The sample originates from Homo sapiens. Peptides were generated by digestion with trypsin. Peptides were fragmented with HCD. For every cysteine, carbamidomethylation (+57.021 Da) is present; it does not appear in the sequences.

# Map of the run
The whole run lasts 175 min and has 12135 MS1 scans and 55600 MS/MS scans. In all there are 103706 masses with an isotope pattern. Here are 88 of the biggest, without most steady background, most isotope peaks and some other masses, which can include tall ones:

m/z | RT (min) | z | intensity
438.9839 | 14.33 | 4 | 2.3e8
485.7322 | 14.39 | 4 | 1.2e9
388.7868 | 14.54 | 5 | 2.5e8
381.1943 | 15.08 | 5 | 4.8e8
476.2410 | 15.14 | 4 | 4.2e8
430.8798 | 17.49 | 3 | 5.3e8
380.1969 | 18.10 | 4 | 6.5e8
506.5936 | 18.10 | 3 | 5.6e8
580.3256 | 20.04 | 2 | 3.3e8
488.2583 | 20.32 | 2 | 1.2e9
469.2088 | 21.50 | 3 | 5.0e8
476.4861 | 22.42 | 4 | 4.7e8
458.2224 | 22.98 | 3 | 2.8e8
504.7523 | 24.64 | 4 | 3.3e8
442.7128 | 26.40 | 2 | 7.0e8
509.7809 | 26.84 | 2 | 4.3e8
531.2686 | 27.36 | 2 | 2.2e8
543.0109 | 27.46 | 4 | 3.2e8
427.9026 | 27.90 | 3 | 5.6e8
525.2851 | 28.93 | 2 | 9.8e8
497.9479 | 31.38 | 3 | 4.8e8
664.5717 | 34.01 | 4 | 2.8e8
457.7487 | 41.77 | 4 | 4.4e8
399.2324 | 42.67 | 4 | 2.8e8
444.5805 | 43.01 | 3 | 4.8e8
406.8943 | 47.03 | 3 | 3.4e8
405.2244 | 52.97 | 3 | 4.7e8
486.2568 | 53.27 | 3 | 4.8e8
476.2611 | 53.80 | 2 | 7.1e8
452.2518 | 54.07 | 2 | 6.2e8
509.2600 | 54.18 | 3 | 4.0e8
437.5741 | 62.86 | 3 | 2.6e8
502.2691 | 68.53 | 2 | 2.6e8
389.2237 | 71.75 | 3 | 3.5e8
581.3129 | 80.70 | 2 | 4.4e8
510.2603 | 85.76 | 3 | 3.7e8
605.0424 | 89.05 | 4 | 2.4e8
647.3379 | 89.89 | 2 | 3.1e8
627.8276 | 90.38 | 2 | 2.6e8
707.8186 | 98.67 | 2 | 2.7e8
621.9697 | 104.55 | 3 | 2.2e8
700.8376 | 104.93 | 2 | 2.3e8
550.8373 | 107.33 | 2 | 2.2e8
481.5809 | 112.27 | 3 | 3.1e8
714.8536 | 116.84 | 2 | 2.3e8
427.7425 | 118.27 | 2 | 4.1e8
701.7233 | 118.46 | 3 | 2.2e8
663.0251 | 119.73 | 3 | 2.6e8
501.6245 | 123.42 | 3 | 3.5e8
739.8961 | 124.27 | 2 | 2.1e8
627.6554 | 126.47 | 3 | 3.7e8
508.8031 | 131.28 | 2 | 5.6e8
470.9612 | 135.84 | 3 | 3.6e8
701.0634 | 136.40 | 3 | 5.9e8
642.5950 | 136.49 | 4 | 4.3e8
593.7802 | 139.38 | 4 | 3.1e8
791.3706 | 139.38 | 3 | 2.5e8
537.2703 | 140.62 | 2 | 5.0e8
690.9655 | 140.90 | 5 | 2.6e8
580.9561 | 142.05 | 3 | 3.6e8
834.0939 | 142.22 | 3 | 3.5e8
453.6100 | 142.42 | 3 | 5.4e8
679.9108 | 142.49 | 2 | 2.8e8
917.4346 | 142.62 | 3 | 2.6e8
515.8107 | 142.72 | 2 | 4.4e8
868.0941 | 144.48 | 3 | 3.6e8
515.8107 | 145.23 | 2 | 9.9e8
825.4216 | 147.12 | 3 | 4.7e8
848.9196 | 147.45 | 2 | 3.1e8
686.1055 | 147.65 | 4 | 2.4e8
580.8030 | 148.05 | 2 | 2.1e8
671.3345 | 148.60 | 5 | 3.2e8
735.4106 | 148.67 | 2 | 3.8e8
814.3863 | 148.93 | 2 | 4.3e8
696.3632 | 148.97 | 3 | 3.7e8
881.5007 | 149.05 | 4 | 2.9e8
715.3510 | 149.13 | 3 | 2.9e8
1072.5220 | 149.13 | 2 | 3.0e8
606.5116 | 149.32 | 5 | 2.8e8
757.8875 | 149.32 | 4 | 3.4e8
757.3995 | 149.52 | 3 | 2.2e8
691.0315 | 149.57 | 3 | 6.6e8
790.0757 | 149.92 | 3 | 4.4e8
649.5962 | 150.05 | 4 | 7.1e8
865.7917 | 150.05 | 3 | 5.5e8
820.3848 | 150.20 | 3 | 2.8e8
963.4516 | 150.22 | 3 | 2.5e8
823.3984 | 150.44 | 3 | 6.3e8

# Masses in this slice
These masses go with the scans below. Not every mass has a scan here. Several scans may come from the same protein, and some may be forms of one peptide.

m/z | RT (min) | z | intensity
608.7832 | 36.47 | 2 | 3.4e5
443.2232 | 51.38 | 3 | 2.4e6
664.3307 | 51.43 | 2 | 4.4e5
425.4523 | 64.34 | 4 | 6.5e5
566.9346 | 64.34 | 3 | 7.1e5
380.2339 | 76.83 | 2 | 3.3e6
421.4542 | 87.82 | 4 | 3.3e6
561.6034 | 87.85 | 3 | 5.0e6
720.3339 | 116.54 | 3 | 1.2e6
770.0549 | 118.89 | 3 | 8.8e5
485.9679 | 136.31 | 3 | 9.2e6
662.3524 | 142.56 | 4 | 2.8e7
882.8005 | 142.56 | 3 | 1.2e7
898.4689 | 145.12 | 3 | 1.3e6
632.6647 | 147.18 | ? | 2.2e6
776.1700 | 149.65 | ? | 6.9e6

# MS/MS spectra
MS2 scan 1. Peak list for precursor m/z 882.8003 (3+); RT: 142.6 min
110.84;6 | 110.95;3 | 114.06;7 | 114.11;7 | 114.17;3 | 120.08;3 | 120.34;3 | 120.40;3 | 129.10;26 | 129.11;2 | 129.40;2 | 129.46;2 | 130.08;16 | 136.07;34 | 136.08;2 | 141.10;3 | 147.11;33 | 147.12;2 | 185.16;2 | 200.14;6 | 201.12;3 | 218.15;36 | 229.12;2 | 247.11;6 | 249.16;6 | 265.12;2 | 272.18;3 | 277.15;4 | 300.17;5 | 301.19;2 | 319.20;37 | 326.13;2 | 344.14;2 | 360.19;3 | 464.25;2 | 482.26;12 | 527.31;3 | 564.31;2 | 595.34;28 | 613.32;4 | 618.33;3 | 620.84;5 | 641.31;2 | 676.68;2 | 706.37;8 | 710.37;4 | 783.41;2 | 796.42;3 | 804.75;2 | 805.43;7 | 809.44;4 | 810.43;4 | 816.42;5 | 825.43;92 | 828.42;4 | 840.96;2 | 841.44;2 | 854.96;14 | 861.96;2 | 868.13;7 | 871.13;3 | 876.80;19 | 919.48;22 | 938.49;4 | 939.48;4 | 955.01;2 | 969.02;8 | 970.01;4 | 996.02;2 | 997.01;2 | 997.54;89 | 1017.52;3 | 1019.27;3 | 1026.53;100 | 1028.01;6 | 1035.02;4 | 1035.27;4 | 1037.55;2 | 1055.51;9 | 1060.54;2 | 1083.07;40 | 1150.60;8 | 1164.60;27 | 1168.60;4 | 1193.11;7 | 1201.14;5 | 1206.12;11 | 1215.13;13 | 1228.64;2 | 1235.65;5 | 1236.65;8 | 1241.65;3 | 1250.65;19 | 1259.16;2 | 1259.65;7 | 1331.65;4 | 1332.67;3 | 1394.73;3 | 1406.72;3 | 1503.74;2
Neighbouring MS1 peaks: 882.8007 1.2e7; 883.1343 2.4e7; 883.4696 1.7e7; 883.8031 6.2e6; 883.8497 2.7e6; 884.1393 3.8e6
Proposed peptide: IWAREILDSRGNPTVEVDLYTAK
Probability: 0.99
Source protein: Gamma-enolase (ENO2, P09104)
Ions assigned:
mz,ion
130.08,y(1)-NH3
136.07,Imm-Y
147.11,y(1)
200.14,y(2)-H2O
201.12,y(2)-NH3
218.15,y(2)
229.12,LD internal
247.11,YT-H2O internal
249.16,LY-CO internal
265.12,YT internal
272.18,a(2)
277.15,LY internal
300.17,b(2)
301.19,y(3)-H2O
319.20,y(3)
326.13,EVD-H2O internal
344.14,EVD internal
464.25,y(4)-H2O
482.26,y(4)
527.31,b(4)
595.34,y(5)
618.33,y(11)++
620.84,b(10)++
641.31,PTVEVD internal
706.37,b(12)++
710.37,y(6)
796.42,b(14)-H2O++
805.43,b(14)++
809.44,y(7)
816.42,y(15)-H2O++
825.43,y(15)++
854.96,b(15)++
876.80,parent-H2O+++
919.48,b(16)++
938.49,y(8)
939.48,y(17)++
969.02,b(17)++
996.02,y(18)++
997.54,b(8)
1017.52,b(18)-H2O++
1026.53,b(18)++
1037.55,y(9)
1060.54,y(19)++
1083.07,b(19)++
1164.60,b(20)++
1206.12,b(21)-H2O++
1215.13,b(21)++
1235.65,y(11)
1241.65,b(22)-H2O++
1250.65,b(22)++
1332.67,y(12)-NH3
1394.73,b(12)-NH3
1406.72,y(13)

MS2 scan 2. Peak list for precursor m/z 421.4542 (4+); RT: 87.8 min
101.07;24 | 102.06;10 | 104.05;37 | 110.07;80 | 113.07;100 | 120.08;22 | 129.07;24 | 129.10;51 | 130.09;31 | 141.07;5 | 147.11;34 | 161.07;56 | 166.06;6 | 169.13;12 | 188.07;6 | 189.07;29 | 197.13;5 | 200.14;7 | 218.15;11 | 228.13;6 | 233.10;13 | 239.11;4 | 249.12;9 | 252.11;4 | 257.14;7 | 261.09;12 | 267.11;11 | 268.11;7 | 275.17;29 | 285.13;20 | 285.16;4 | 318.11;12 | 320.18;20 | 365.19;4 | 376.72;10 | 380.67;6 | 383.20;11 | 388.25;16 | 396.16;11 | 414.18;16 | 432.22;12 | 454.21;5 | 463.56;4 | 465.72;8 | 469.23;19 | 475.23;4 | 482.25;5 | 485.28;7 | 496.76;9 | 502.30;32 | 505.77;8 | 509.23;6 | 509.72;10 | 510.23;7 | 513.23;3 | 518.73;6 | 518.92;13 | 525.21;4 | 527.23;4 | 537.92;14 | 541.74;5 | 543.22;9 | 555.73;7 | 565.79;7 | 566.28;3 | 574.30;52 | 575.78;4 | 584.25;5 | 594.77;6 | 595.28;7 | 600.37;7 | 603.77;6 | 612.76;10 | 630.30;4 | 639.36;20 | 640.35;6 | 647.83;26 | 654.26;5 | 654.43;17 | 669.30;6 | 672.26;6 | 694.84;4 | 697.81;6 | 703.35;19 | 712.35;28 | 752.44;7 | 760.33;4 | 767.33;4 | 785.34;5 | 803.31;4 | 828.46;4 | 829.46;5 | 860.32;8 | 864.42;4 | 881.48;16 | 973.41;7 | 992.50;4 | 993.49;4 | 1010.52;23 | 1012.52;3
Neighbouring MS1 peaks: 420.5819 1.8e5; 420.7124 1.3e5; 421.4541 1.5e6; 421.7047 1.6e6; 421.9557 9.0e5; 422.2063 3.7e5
Proposed peptide: AGMEFHEELHNLGAK
Probability: 0.99
Source protein: Inactive phospholipase C-like protein 1 (PLCL1, Q15111)
Ions assigned:
mz,ion
101.07,a(2)
102.06,Imm-E
104.05,Imm-M
110.07,Imm-H
120.08,Imm-F
129.07,b(2)
129.10,y(1)-H2O
130.09,y(1)-NH3
147.11,y(1)
161.07,GM-CO internal
189.07,GM internal
200.14,y(2)-H2O
218.15,y(2)
228.13,NL internal
233.10,ME-CO internal
239.11,HE-CO internal
252.11,HN internal
257.14,FH-CO internal
261.09,ME internal
267.11,HE internal
275.17,y(3)
285.13,FH internal
318.11,GME internal
320.18,y(6)++
365.19,LHN internal
376.72,y(7)++
383.20,y(10)+++
388.25,y(4)
396.16,EFH-H2O internal
414.18,EFH internal
432.22,y(11)+++
475.23,y(12)+++
485.28,y(5)-NH3
496.76,y(9)-H2O++
502.30,y(5)
505.77,y(9)++
509.23,HEEL internal
518.92,y(13)+++
537.92,y(14)+++
543.22,EFHE internal
565.79,y(10)-NH3++
574.30,y(10)++
639.36,y(6)
647.83,y(11)++
703.35,y(12)-H2O++
712.35,y(12)++
752.44,y(7)
760.33,b(14)-NH3++
881.48,y(8)
993.49,y(9)-NH3
1010.52,y(9)

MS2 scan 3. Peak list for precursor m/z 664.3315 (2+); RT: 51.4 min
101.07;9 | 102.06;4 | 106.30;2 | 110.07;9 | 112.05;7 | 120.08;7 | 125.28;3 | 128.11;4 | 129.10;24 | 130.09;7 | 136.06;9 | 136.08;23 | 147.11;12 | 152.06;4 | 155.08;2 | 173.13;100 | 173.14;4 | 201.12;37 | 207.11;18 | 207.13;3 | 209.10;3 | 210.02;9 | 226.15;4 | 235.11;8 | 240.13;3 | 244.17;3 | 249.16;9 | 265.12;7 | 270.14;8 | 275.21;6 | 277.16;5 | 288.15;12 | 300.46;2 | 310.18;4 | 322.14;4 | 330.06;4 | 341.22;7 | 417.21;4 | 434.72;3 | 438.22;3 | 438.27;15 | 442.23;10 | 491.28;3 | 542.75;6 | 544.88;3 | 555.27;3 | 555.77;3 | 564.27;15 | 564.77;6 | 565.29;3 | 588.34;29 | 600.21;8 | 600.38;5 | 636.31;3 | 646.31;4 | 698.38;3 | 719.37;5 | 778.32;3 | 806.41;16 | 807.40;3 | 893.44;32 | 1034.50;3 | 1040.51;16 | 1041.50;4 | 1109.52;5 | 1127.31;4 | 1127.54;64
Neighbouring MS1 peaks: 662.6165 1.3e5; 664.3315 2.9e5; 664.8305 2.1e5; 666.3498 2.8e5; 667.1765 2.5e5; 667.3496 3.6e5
Proposed peptide: TVSFSSMPSEKK
Probability: 0.99
Source protein: Inactive phospholipase C-like protein 1 (PLCL1, Q15111)
Ions assigned:
mz,ion
102.06,Imm-E
120.08,Imm-F
129.10,y(1)-H2O
130.09,y(1)-NH3
147.11,y(1)
173.13,a(2)
201.12,b(2)
207.11,SF-CO internal
235.11,SF internal
270.14,b(3)-H2O
275.21,y(2)
288.15,b(3)
322.14,SFS internal
417.21,b(4)-H2O
438.22,y(8)-H2O++
442.23,PSEK internal
491.28,y(4)
555.27,y(10)-H2O++
555.77,y(10)-H2O++ M+1
564.27,y(10)++
588.34,y(5)
719.37,y(6)
806.41,y(7)
893.44,y(8)
1040.51,y(9)
1109.52,y(10)-H2O
1127.54,y(10)

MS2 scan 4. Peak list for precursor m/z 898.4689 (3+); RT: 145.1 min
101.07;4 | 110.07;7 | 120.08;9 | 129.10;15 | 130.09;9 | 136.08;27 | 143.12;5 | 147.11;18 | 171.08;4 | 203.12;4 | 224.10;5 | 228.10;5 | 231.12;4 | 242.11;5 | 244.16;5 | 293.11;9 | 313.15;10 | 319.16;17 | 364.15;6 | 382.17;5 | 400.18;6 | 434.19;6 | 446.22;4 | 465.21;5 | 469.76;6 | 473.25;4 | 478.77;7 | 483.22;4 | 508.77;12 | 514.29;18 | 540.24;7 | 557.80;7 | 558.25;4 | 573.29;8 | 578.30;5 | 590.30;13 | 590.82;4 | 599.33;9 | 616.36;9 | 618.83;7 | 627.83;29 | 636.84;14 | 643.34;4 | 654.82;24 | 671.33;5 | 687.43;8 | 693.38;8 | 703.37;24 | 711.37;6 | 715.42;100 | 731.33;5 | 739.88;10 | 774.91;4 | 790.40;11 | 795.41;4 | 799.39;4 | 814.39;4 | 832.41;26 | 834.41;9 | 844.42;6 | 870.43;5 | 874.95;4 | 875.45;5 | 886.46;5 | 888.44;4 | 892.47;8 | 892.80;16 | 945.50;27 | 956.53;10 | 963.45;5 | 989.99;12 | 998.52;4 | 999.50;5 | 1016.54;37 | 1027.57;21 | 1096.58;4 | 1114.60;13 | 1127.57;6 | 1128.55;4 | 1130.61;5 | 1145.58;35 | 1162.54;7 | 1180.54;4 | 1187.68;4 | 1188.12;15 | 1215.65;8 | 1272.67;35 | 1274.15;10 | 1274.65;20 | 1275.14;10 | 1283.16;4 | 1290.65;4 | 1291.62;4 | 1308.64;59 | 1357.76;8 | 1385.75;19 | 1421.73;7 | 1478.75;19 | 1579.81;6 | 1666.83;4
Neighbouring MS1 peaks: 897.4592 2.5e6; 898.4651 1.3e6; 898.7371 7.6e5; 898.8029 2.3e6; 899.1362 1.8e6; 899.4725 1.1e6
Proposed peptide: GLFRAAVPSGASTGIYEALELRDGDK
Probability: 0.99
Source protein: Gamma-enolase (ENO2, P09104)
Ions assigned:
mz,ion
120.08,Imm-F
129.10,y(1)-H2O
130.09,y(1)-NH3
136.08,Imm-Y
143.12,a(2)
147.11,y(1)
224.10,PSG-H2O internal
242.11,PSG internal
293.11,YE internal
313.15,PSGA internal
319.16,y(3)
364.15,YEA internal
400.18,PSGAS internal
434.19,y(4)
469.76,b(10)-H2O++
473.25,y(8)++
478.77,b(10)++
508.77,y(9)++
514.29,b(11)++
557.80,b(12)++
573.29,y(10)++
599.33,b(6)-NH3
616.36,b(6)
627.83,b(14)-H2O++
636.84,b(14)++
654.82,y(11)++
687.43,a(7)
693.38,b(15)++
703.37,y(6)
711.37,y(12)++
715.42,b(7)
739.88,y(13)++
774.91,b(16)++
790.40,y(14)++
832.41,y(7)
874.95,b(18)++
875.45,b(18)++ M+1
892.47,parent-H2O+++
892.80,parent-NH3+++
945.50,y(8)
956.53,b(10)
989.99,y(19)++
998.52,y(9)-H2O
999.50,y(9)-NH3
1016.54,y(9)
1027.57,b(11)
1096.58,b(12)-H2O
1114.60,b(12)
1127.57,y(10)-H2O
1128.55,y(10)-NH3
1130.61,b(22)++
1145.58,y(10)
1188.12,b(23)++
1215.65,b(13)
1272.67,b(14)
1274.15,b(25)++
1274.65,b(25)++ M+1
1291.62,y(11)-NH3
1308.64,y(11)
1357.76,a(15)
1385.75,b(15)
1421.73,y(12)
1478.75,y(13)
1579.81,y(14)
1666.83,y(15)

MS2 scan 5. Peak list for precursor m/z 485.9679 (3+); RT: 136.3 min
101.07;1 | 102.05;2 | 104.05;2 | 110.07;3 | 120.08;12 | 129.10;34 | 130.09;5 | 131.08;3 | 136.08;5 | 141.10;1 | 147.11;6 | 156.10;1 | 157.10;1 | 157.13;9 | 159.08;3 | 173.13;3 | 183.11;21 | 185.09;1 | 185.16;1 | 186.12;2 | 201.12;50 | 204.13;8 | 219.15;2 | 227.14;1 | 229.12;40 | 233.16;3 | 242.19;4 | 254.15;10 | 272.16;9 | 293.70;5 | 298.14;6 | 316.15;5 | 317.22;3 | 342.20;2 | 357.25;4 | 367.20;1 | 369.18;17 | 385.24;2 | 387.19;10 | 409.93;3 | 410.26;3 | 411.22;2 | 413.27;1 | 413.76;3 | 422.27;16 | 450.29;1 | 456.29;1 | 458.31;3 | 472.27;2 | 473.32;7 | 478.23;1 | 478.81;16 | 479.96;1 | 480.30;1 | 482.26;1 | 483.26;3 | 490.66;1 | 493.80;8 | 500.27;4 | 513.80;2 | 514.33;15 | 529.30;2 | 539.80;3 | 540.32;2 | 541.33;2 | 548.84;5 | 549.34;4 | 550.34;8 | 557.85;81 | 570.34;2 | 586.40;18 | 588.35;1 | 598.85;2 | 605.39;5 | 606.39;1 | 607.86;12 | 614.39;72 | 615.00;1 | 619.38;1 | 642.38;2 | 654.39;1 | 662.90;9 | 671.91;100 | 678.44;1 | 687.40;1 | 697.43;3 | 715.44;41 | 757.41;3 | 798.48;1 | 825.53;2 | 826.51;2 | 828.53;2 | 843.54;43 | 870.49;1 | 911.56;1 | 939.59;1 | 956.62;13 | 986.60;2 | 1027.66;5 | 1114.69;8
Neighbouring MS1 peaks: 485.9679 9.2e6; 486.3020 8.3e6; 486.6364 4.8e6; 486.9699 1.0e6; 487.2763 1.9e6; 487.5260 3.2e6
Proposed peptide: LDISAIKEIRLGK
Probability: 0.99
Source protein: Inactive phospholipase C-like protein 1 (PLCL1, Q15111)
Ions assigned:
mz,ion
102.05,Imm-E
129.10,y(1)-H2O
130.09,y(1)-NH3
131.08,SA-CO internal
147.11,y(1)
159.08,SA internal
186.12,y(2)-H2O
201.12,a(2)
204.13,y(2)
229.12,b(2)
242.19,IK internal
254.15,ISA-H2O internal
272.16,ISA internal
293.70,y(5)++
298.14,DIS-H2O internal
316.15,DIS internal
317.22,y(3)
342.20,b(3)
385.24,ISAI internal
387.19,DISA internal
409.93,y(11)+++
410.26,y(11)+++ M+1
411.22,b(4)-H2O
413.27,y(7)-H2O++
413.76,y(7)-NH3++
422.27,y(7)++
472.27,a(5)
473.32,y(4)
478.81,y(8)++
479.96,parent-H2O+++
480.30,parent-H2O+++ M+1
482.26,b(5)-H2O
500.27,b(5)
514.33,y(9)++
548.84,y(10)-H2O++
549.34,y(10)-NH3++
557.85,y(10)++
570.34,b(10)++
586.40,y(5)
605.39,y(11)-H2O++
614.39,y(11)++
662.90,y(12)-H2O++
671.91,y(12)++
697.43,y(6)-H2O
715.44,y(6)
825.53,y(7)-H2O
826.51,y(7)-NH3
843.54,y(7)
870.49,b(8)
939.59,y(8)-NH3
956.62,y(8)
1027.66,y(9)
1114.69,y(10)

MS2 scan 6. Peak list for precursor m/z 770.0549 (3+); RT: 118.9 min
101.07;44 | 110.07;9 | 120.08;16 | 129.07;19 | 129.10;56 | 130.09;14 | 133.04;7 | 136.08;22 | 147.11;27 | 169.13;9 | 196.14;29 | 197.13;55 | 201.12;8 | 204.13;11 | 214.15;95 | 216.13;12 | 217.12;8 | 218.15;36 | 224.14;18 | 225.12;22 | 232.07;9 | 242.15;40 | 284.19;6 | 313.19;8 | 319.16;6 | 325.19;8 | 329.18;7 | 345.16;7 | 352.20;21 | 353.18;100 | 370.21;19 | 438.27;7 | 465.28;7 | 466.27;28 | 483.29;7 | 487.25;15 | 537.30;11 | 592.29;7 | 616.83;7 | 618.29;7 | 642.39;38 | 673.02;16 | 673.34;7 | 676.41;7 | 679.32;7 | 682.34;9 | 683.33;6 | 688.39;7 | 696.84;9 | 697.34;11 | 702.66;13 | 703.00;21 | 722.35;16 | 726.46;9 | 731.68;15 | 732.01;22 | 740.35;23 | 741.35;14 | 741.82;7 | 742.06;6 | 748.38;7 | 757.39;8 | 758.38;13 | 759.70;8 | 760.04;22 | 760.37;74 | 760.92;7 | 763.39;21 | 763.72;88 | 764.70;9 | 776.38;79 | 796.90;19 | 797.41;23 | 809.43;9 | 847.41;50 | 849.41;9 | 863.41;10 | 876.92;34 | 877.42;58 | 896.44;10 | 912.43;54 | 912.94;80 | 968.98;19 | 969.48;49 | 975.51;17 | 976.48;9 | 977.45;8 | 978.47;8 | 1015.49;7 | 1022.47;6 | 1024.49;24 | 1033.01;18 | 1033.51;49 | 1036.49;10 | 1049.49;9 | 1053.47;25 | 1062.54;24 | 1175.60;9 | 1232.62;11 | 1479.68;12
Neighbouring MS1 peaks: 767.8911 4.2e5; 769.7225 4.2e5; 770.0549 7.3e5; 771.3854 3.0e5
Proposed peptide: QIQLACLSCGLSKAPSSSAEAK via the M+2 peak
Probability: 0.99
Source protein: Inactive phospholipase C-like protein 1 (PLCL1, Q15111)
Ions assigned:
mz,ion
101.07,a(1)
129.10,y(1)-H2O
130.09,y(1)-NH3
133.04,Imm-C(cam)
147.11,y(1)
201.12,y(2)-NH3
214.15,a(2)
216.13,SK internal
218.15,y(2)
224.14,b(2)-H2O
225.12,b(2)-NH3
232.07,AC internal
242.15,b(2)
313.19,QLA internal
329.18,y(3)-H2O
345.16,LAC internal
352.20,b(3)-H2O
353.18,b(3)-NH3
370.21,b(3)
465.28,b(4)-H2O
466.27,b(4)-NH3
483.29,b(4)
487.25,y(5)-H2O
537.30,b(5)-NH3
592.29,y(6)
616.83,y(13)++
679.32,y(7)
696.84,y(14)++
697.34,b(6)-NH3
740.35,y(15)++
757.39,b(14)-NH3++
763.39,parent-H2O+++
763.72,parent-NH3+++
776.38,y(8)
796.90,y(16)++
809.43,b(7)-H2O
847.41,y(9)
876.92,y(17)++
877.42,y(17)++ M+1
912.43,y(18)++
912.94,y(18)++ M+1
968.98,y(19)++
969.48,y(19)++ M+1
975.51,y(10)
1024.49,y(20)-NH3++
1033.01,y(20)++
1033.51,y(20)++ M+1
1036.49,b(20)-NH3++
1062.54,y(11)

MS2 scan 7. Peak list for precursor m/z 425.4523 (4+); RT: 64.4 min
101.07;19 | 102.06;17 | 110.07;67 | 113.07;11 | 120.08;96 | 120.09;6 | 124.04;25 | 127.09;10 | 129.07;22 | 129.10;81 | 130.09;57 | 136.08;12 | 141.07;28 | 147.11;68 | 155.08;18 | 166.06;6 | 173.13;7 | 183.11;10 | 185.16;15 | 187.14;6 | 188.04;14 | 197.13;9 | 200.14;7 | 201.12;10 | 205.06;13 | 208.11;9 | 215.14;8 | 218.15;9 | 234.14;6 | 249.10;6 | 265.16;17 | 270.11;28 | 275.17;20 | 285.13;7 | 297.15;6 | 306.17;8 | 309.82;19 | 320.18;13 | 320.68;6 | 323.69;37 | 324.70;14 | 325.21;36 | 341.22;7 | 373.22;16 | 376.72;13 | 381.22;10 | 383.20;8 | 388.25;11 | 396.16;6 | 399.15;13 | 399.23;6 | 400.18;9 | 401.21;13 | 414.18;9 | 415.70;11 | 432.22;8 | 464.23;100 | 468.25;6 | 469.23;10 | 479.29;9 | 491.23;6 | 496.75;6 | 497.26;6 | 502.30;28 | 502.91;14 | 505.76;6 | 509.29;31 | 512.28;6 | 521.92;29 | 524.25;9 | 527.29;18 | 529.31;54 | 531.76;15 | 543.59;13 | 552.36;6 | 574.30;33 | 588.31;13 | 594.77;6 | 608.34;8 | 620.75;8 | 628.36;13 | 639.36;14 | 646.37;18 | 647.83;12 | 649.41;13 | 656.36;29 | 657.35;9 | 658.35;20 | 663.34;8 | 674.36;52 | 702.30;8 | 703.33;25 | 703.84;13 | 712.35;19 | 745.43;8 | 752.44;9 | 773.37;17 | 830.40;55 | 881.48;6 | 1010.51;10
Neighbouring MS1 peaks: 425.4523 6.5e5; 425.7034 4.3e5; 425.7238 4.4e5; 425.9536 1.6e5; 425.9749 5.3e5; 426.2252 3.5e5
Against scan 2, the neutral mass is about 15.99 Da heavier. The peaks in common include scan 2's y(8), y(9), y(9)++, y(10)++, y(10)+++, y(11)++, y(11)+++ and y(12)++. Shifted by that mass, divided by the ion's charge: that scan's y(13)+++ to 524.25.
Proposed peptide: AGM(ox)EFHEELHNLGAK
Probability: 0.99
Source protein: Inactive phospholipase C-like protein 1 (PLCL1, Q15111)
Ions assigned:
mz,ion
101.07,a(2)
102.06,Imm-E
110.07,Imm-H
120.08,Imm-F
129.07,b(2)
129.10,y(1)-H2O
130.09,y(1)-NH3
147.11,y(1)
200.14,y(2)-H2O
201.12,y(2)-NH3
218.15,y(2)
275.17,y(3)
320.18,y(6)++
376.72,y(7)++
383.20,y(10)+++
388.25,y(4)
414.18,EFH internal
432.22,y(11)+++
497.26,y(9)-NH3++
502.30,y(5)
505.76,y(9)++
524.25,y(13)+++
574.30,y(10)++
639.36,y(6)
647.83,y(11)++
703.84,y(12)-NH3++
712.35,y(12)++
752.44,y(7)
881.48,y(8)
1010.51,y(9)

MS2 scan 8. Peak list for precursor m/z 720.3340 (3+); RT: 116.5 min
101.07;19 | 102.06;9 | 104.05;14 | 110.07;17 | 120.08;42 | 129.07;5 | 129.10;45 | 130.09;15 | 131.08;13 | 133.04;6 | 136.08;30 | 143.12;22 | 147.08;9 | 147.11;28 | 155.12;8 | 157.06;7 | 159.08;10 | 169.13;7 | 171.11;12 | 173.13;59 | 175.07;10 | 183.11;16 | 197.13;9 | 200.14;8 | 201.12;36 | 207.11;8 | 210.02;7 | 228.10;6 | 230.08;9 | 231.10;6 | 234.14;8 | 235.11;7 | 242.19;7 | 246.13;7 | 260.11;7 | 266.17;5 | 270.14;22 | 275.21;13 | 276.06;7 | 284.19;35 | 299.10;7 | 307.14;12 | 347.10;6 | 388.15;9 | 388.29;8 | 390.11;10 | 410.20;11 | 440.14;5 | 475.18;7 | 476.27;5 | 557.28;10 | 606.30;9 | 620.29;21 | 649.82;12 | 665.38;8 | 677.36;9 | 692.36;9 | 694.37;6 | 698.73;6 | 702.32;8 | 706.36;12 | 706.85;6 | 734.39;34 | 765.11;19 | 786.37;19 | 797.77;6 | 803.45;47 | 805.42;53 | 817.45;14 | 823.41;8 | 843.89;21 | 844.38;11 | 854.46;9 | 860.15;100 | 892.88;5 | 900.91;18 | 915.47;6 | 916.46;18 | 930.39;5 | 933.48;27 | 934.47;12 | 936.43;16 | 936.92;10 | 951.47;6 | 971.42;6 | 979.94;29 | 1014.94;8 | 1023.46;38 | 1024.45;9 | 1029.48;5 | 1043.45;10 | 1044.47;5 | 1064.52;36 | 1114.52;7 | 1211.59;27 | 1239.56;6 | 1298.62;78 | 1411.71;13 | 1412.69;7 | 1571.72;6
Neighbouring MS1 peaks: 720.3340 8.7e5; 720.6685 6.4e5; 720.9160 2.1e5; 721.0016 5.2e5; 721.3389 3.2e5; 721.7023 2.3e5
Proposed peptide: ISSANDCISFMQAGCELKK
Probability: 0.99
Source protein: Inactive phospholipase C-like protein 1 (PLCL1, Q15111)
Ions assigned:
mz,ion
101.07,Imm-Q
102.06,Imm-E
104.05,Imm-M
120.08,Imm-F
129.07,AG internal
129.10,y(1)-H2O
130.09,y(1)-NH3
131.08,SA-CO internal
133.04,Imm-C(cam)
147.08,SS-CO internal
147.11,y(1)
157.06,SS-H2O internal
159.08,SA internal
173.13,a(2)
175.07,SS internal
183.11,b(2)-H2O
201.12,b(2)
207.11,SF-CO internal
230.08,ND internal
235.11,SF internal
242.19,LK internal
260.11,MQ internal
270.14,b(3)-H2O
275.21,y(2)
276.06,DC internal
347.10,GCE internal
388.15,SAND internal
388.29,y(3)
390.11,NDC internal
606.30,y(10)++
649.82,y(11)++
677.36,y(5)
706.36,y(12)++
734.39,y(6)
786.37,y(13)++
805.42,y(7)
843.89,y(14)++
900.91,y(15)++
915.47,y(8)-H2O
916.46,y(8)-NH3
930.39,b(9)-H2O
933.48,y(8)
936.43,y(16)++
971.42,y(17)-NH3++
979.94,y(17)++
1014.94,y(18)-NH3++
1023.46,y(18)++
1064.52,y(9)
1211.59,y(10)
1298.62,y(11)
1411.71,y(12)

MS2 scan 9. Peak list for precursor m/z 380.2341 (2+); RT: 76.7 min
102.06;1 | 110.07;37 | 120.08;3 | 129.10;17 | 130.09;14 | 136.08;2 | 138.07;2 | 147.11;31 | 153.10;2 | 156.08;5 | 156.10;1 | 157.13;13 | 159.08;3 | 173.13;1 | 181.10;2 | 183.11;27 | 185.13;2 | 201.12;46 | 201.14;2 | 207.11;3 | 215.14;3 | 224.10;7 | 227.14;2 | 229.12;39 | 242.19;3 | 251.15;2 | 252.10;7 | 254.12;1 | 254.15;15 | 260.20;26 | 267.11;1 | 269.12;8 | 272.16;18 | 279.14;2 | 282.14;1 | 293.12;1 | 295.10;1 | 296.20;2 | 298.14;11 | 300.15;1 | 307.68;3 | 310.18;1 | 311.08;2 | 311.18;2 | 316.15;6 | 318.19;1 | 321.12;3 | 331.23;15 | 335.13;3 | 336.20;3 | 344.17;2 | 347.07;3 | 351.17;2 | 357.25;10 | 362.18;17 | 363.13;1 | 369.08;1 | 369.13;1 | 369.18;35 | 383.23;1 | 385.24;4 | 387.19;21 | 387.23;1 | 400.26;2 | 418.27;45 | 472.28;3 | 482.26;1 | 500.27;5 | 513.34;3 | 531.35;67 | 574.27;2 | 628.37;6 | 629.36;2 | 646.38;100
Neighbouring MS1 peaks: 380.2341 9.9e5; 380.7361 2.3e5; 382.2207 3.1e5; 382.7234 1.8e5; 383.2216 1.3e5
Relative to scan 5, this peptide measures about 696.43 Da lighter. Shared peaks include that scan's b(2), b(5) and y(1). Moved by the same mass: that scan's y(8) to 260.20 (y(2) here), y(9) to 331.23 (y(3) here), y(10) to 418.27 (y(4) here).
Proposed peptide: LDISAIK
Probability: 0.80
Could also be: LDLSALK 0.15
Mass alone cannot separate the I and L versions.
Source protein: Inactive phospholipase C-like protein 1 (PLCL1, Q15111) (or a close relative)
Ions assigned (first sequence):
mz,ion
129.10,y(1)-H2O
130.09,y(1)-NH3
147.11,y(1)
157.13,AI-CO internal
159.08,SA internal
185.13,AI internal
201.12,a(2)
229.12,b(2)
242.19,y(2)-H2O
254.15,ISA-H2O internal
260.20,y(2)
272.16,ISA internal
298.14,DIS-H2O internal
316.15,DIS internal
331.23,y(3)
385.24,ISAI internal
387.19,DISA internal
400.26,y(4)-H2O
418.27,y(4)
472.28,a(5)
482.26,b(5)-H2O
500.27,b(5)
513.34,y(5)-H2O
531.35,y(5)
628.37,y(6)-H2O
629.36,y(6)-NH3
646.38,y(6)

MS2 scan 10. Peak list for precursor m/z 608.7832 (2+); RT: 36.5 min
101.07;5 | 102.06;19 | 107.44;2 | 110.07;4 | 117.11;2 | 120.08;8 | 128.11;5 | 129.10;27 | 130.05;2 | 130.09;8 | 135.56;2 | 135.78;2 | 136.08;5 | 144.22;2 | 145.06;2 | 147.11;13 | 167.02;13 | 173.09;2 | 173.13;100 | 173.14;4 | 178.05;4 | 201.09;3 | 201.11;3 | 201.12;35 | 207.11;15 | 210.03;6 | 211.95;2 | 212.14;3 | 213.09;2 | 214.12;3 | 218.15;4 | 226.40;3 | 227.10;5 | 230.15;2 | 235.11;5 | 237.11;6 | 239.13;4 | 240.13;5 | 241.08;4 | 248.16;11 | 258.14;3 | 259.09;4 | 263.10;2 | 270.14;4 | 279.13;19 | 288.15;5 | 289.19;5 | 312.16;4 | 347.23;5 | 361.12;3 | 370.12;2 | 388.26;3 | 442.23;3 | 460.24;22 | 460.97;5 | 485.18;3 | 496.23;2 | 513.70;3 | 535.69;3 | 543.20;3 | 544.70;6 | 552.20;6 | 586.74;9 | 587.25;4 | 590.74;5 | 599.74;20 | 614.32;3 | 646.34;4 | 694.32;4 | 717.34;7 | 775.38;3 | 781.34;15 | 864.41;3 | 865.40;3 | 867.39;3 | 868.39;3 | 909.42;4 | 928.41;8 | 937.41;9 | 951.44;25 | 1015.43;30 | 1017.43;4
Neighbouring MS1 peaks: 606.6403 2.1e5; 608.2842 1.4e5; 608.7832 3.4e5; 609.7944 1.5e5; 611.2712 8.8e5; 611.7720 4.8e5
Proposed peptide: TVSFSSM(ox)PSEK via the M+1 peak
Probability: 0.99
Source protein: Inactive phospholipase C-like protein 1 (PLCL1, Q15111)
Ions assigned:
mz,ion
102.06,Imm-E
120.08,Imm-F
129.10,y(1)-H2O
130.09,y(1)-NH3
147.11,y(1)
173.13,a(2)
201.12,b(2)
207.11,SF-CO internal
235.11,SF internal
258.14,y(2)-H2O
270.14,b(3)-H2O
288.15,b(3)
442.23,y(4)-H2O
460.24,y(4)
717.34,y(7)-CH4SO
781.34,y(7)
864.41,y(8)-CH4SO
865.40,y(8)-CH4SO M+1
928.41,y(8)
951.44,y(9)-CH4SO
1015.43,y(9)

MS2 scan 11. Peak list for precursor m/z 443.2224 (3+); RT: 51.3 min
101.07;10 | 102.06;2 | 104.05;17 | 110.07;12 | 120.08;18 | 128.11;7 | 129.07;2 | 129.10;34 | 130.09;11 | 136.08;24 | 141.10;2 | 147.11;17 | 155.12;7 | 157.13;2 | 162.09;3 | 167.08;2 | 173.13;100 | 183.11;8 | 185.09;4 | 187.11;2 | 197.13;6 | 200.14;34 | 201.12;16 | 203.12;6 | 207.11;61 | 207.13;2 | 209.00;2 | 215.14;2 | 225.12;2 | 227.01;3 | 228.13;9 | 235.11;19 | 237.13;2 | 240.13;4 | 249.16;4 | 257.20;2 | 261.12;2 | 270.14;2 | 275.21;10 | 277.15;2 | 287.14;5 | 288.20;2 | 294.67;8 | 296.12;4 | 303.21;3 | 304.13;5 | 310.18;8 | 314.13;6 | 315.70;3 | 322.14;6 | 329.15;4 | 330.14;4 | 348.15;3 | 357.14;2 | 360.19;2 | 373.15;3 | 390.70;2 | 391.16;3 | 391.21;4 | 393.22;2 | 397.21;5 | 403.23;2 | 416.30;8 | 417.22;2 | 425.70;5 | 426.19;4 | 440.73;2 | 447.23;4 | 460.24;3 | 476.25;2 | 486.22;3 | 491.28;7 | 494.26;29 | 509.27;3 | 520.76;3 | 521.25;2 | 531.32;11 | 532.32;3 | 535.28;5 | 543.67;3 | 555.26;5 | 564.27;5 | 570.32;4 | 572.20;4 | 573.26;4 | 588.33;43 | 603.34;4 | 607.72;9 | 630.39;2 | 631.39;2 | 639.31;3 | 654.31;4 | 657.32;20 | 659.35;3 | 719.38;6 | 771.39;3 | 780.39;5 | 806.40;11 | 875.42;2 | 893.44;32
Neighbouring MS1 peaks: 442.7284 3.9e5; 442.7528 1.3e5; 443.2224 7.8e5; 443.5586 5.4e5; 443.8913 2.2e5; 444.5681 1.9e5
The same neutral mass as scan 3, in a different charge state and at about the same time. Shared peaks include that scan's y(1), y(2), y(4), y(5), y(6), y(7), y(8) and y(10)++.
Proposed peptide: TVSFSSMPSEKK
Probability: 0.99
Source protein: Inactive phospholipase C-like protein 1 (PLCL1, Q15111)
Ions assigned:
mz,ion
102.06,Imm-E
104.05,Imm-M
120.08,Imm-F
129.10,y(1)-H2O
130.09,y(1)-NH3
147.11,y(1)
167.08,PS-H2O internal
173.13,a(2)
183.11,b(2)-H2O
185.09,PS internal
187.11,VS internal
201.12,b(2)
207.11,SF-CO internal
235.11,SF internal
257.20,y(2)-H2O
270.14,b(3)-H2O
275.21,y(2)
294.67,y(5)++
296.12,PSE-H2O internal
304.13,SFS-H2O internal
314.13,PSE internal
322.14,SFS internal
360.19,y(6)++
417.22,b(4)-H2O
447.23,y(8)++
491.28,y(4)
520.76,y(9)++
555.26,y(10)-H2O++
564.27,y(10)++
588.33,y(5)
719.38,y(6)
806.40,y(7)
875.42,y(8)-H2O
893.44,y(8)

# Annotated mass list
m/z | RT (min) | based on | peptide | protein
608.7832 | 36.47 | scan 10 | TVSFSSM(ox)PSEK via the M+1 peak | PLCL1
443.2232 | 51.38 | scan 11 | TVSFSSMPSEKK | PLCL1
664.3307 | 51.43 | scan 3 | TVSFSSMPSEKK | PLCL1
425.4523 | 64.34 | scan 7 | AGM(ox)EFHEELHNLGAK | PLCL1
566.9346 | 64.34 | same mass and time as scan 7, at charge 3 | AGM(ox)EFHEELHNLGAK | PLCL1
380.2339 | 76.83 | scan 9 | LDISAIK (I or L uncertain) | PLCL1 (or a close relative)
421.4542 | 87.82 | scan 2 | AGMEFHEELHNLGAK | PLCL1
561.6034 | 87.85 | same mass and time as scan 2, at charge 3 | AGMEFHEELHNLGAK | PLCL1
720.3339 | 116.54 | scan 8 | ISSANDCISFMQAGCELKK | PLCL1
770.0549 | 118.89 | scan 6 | QIQLACLSCGLSKAPSSSAEAK via the M+2 peak | PLCL1
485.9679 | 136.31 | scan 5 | LDISAIKEIRLGK | PLCL1
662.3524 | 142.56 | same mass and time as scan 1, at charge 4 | IWAREILDSRGNPTVEVDLYTAK | ENO2
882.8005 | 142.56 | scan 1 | IWAREILDSRGNPTVEVDLYTAK | ENO2
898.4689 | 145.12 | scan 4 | GLFRAAVPSGASTGIYEALELRDGDK | ENO2
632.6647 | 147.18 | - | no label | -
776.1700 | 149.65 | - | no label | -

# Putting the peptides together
- Scans 1 and 4: 2 peptides of Gamma-enolase (ENO2, P09104). These scans cover residues 6-54 of its 434 residues.
- Scans 2, 3, 5, 6, 7, 8, 9, 10 and 11: 7 peptides of Inactive phospholipase C-like protein 1 (PLCL1, Q15111). These scans cover residues 93-123, 158-170, 998-1012 and 1054-1075 of its 1095 residues. 1 of the peptides could also come from a close relative.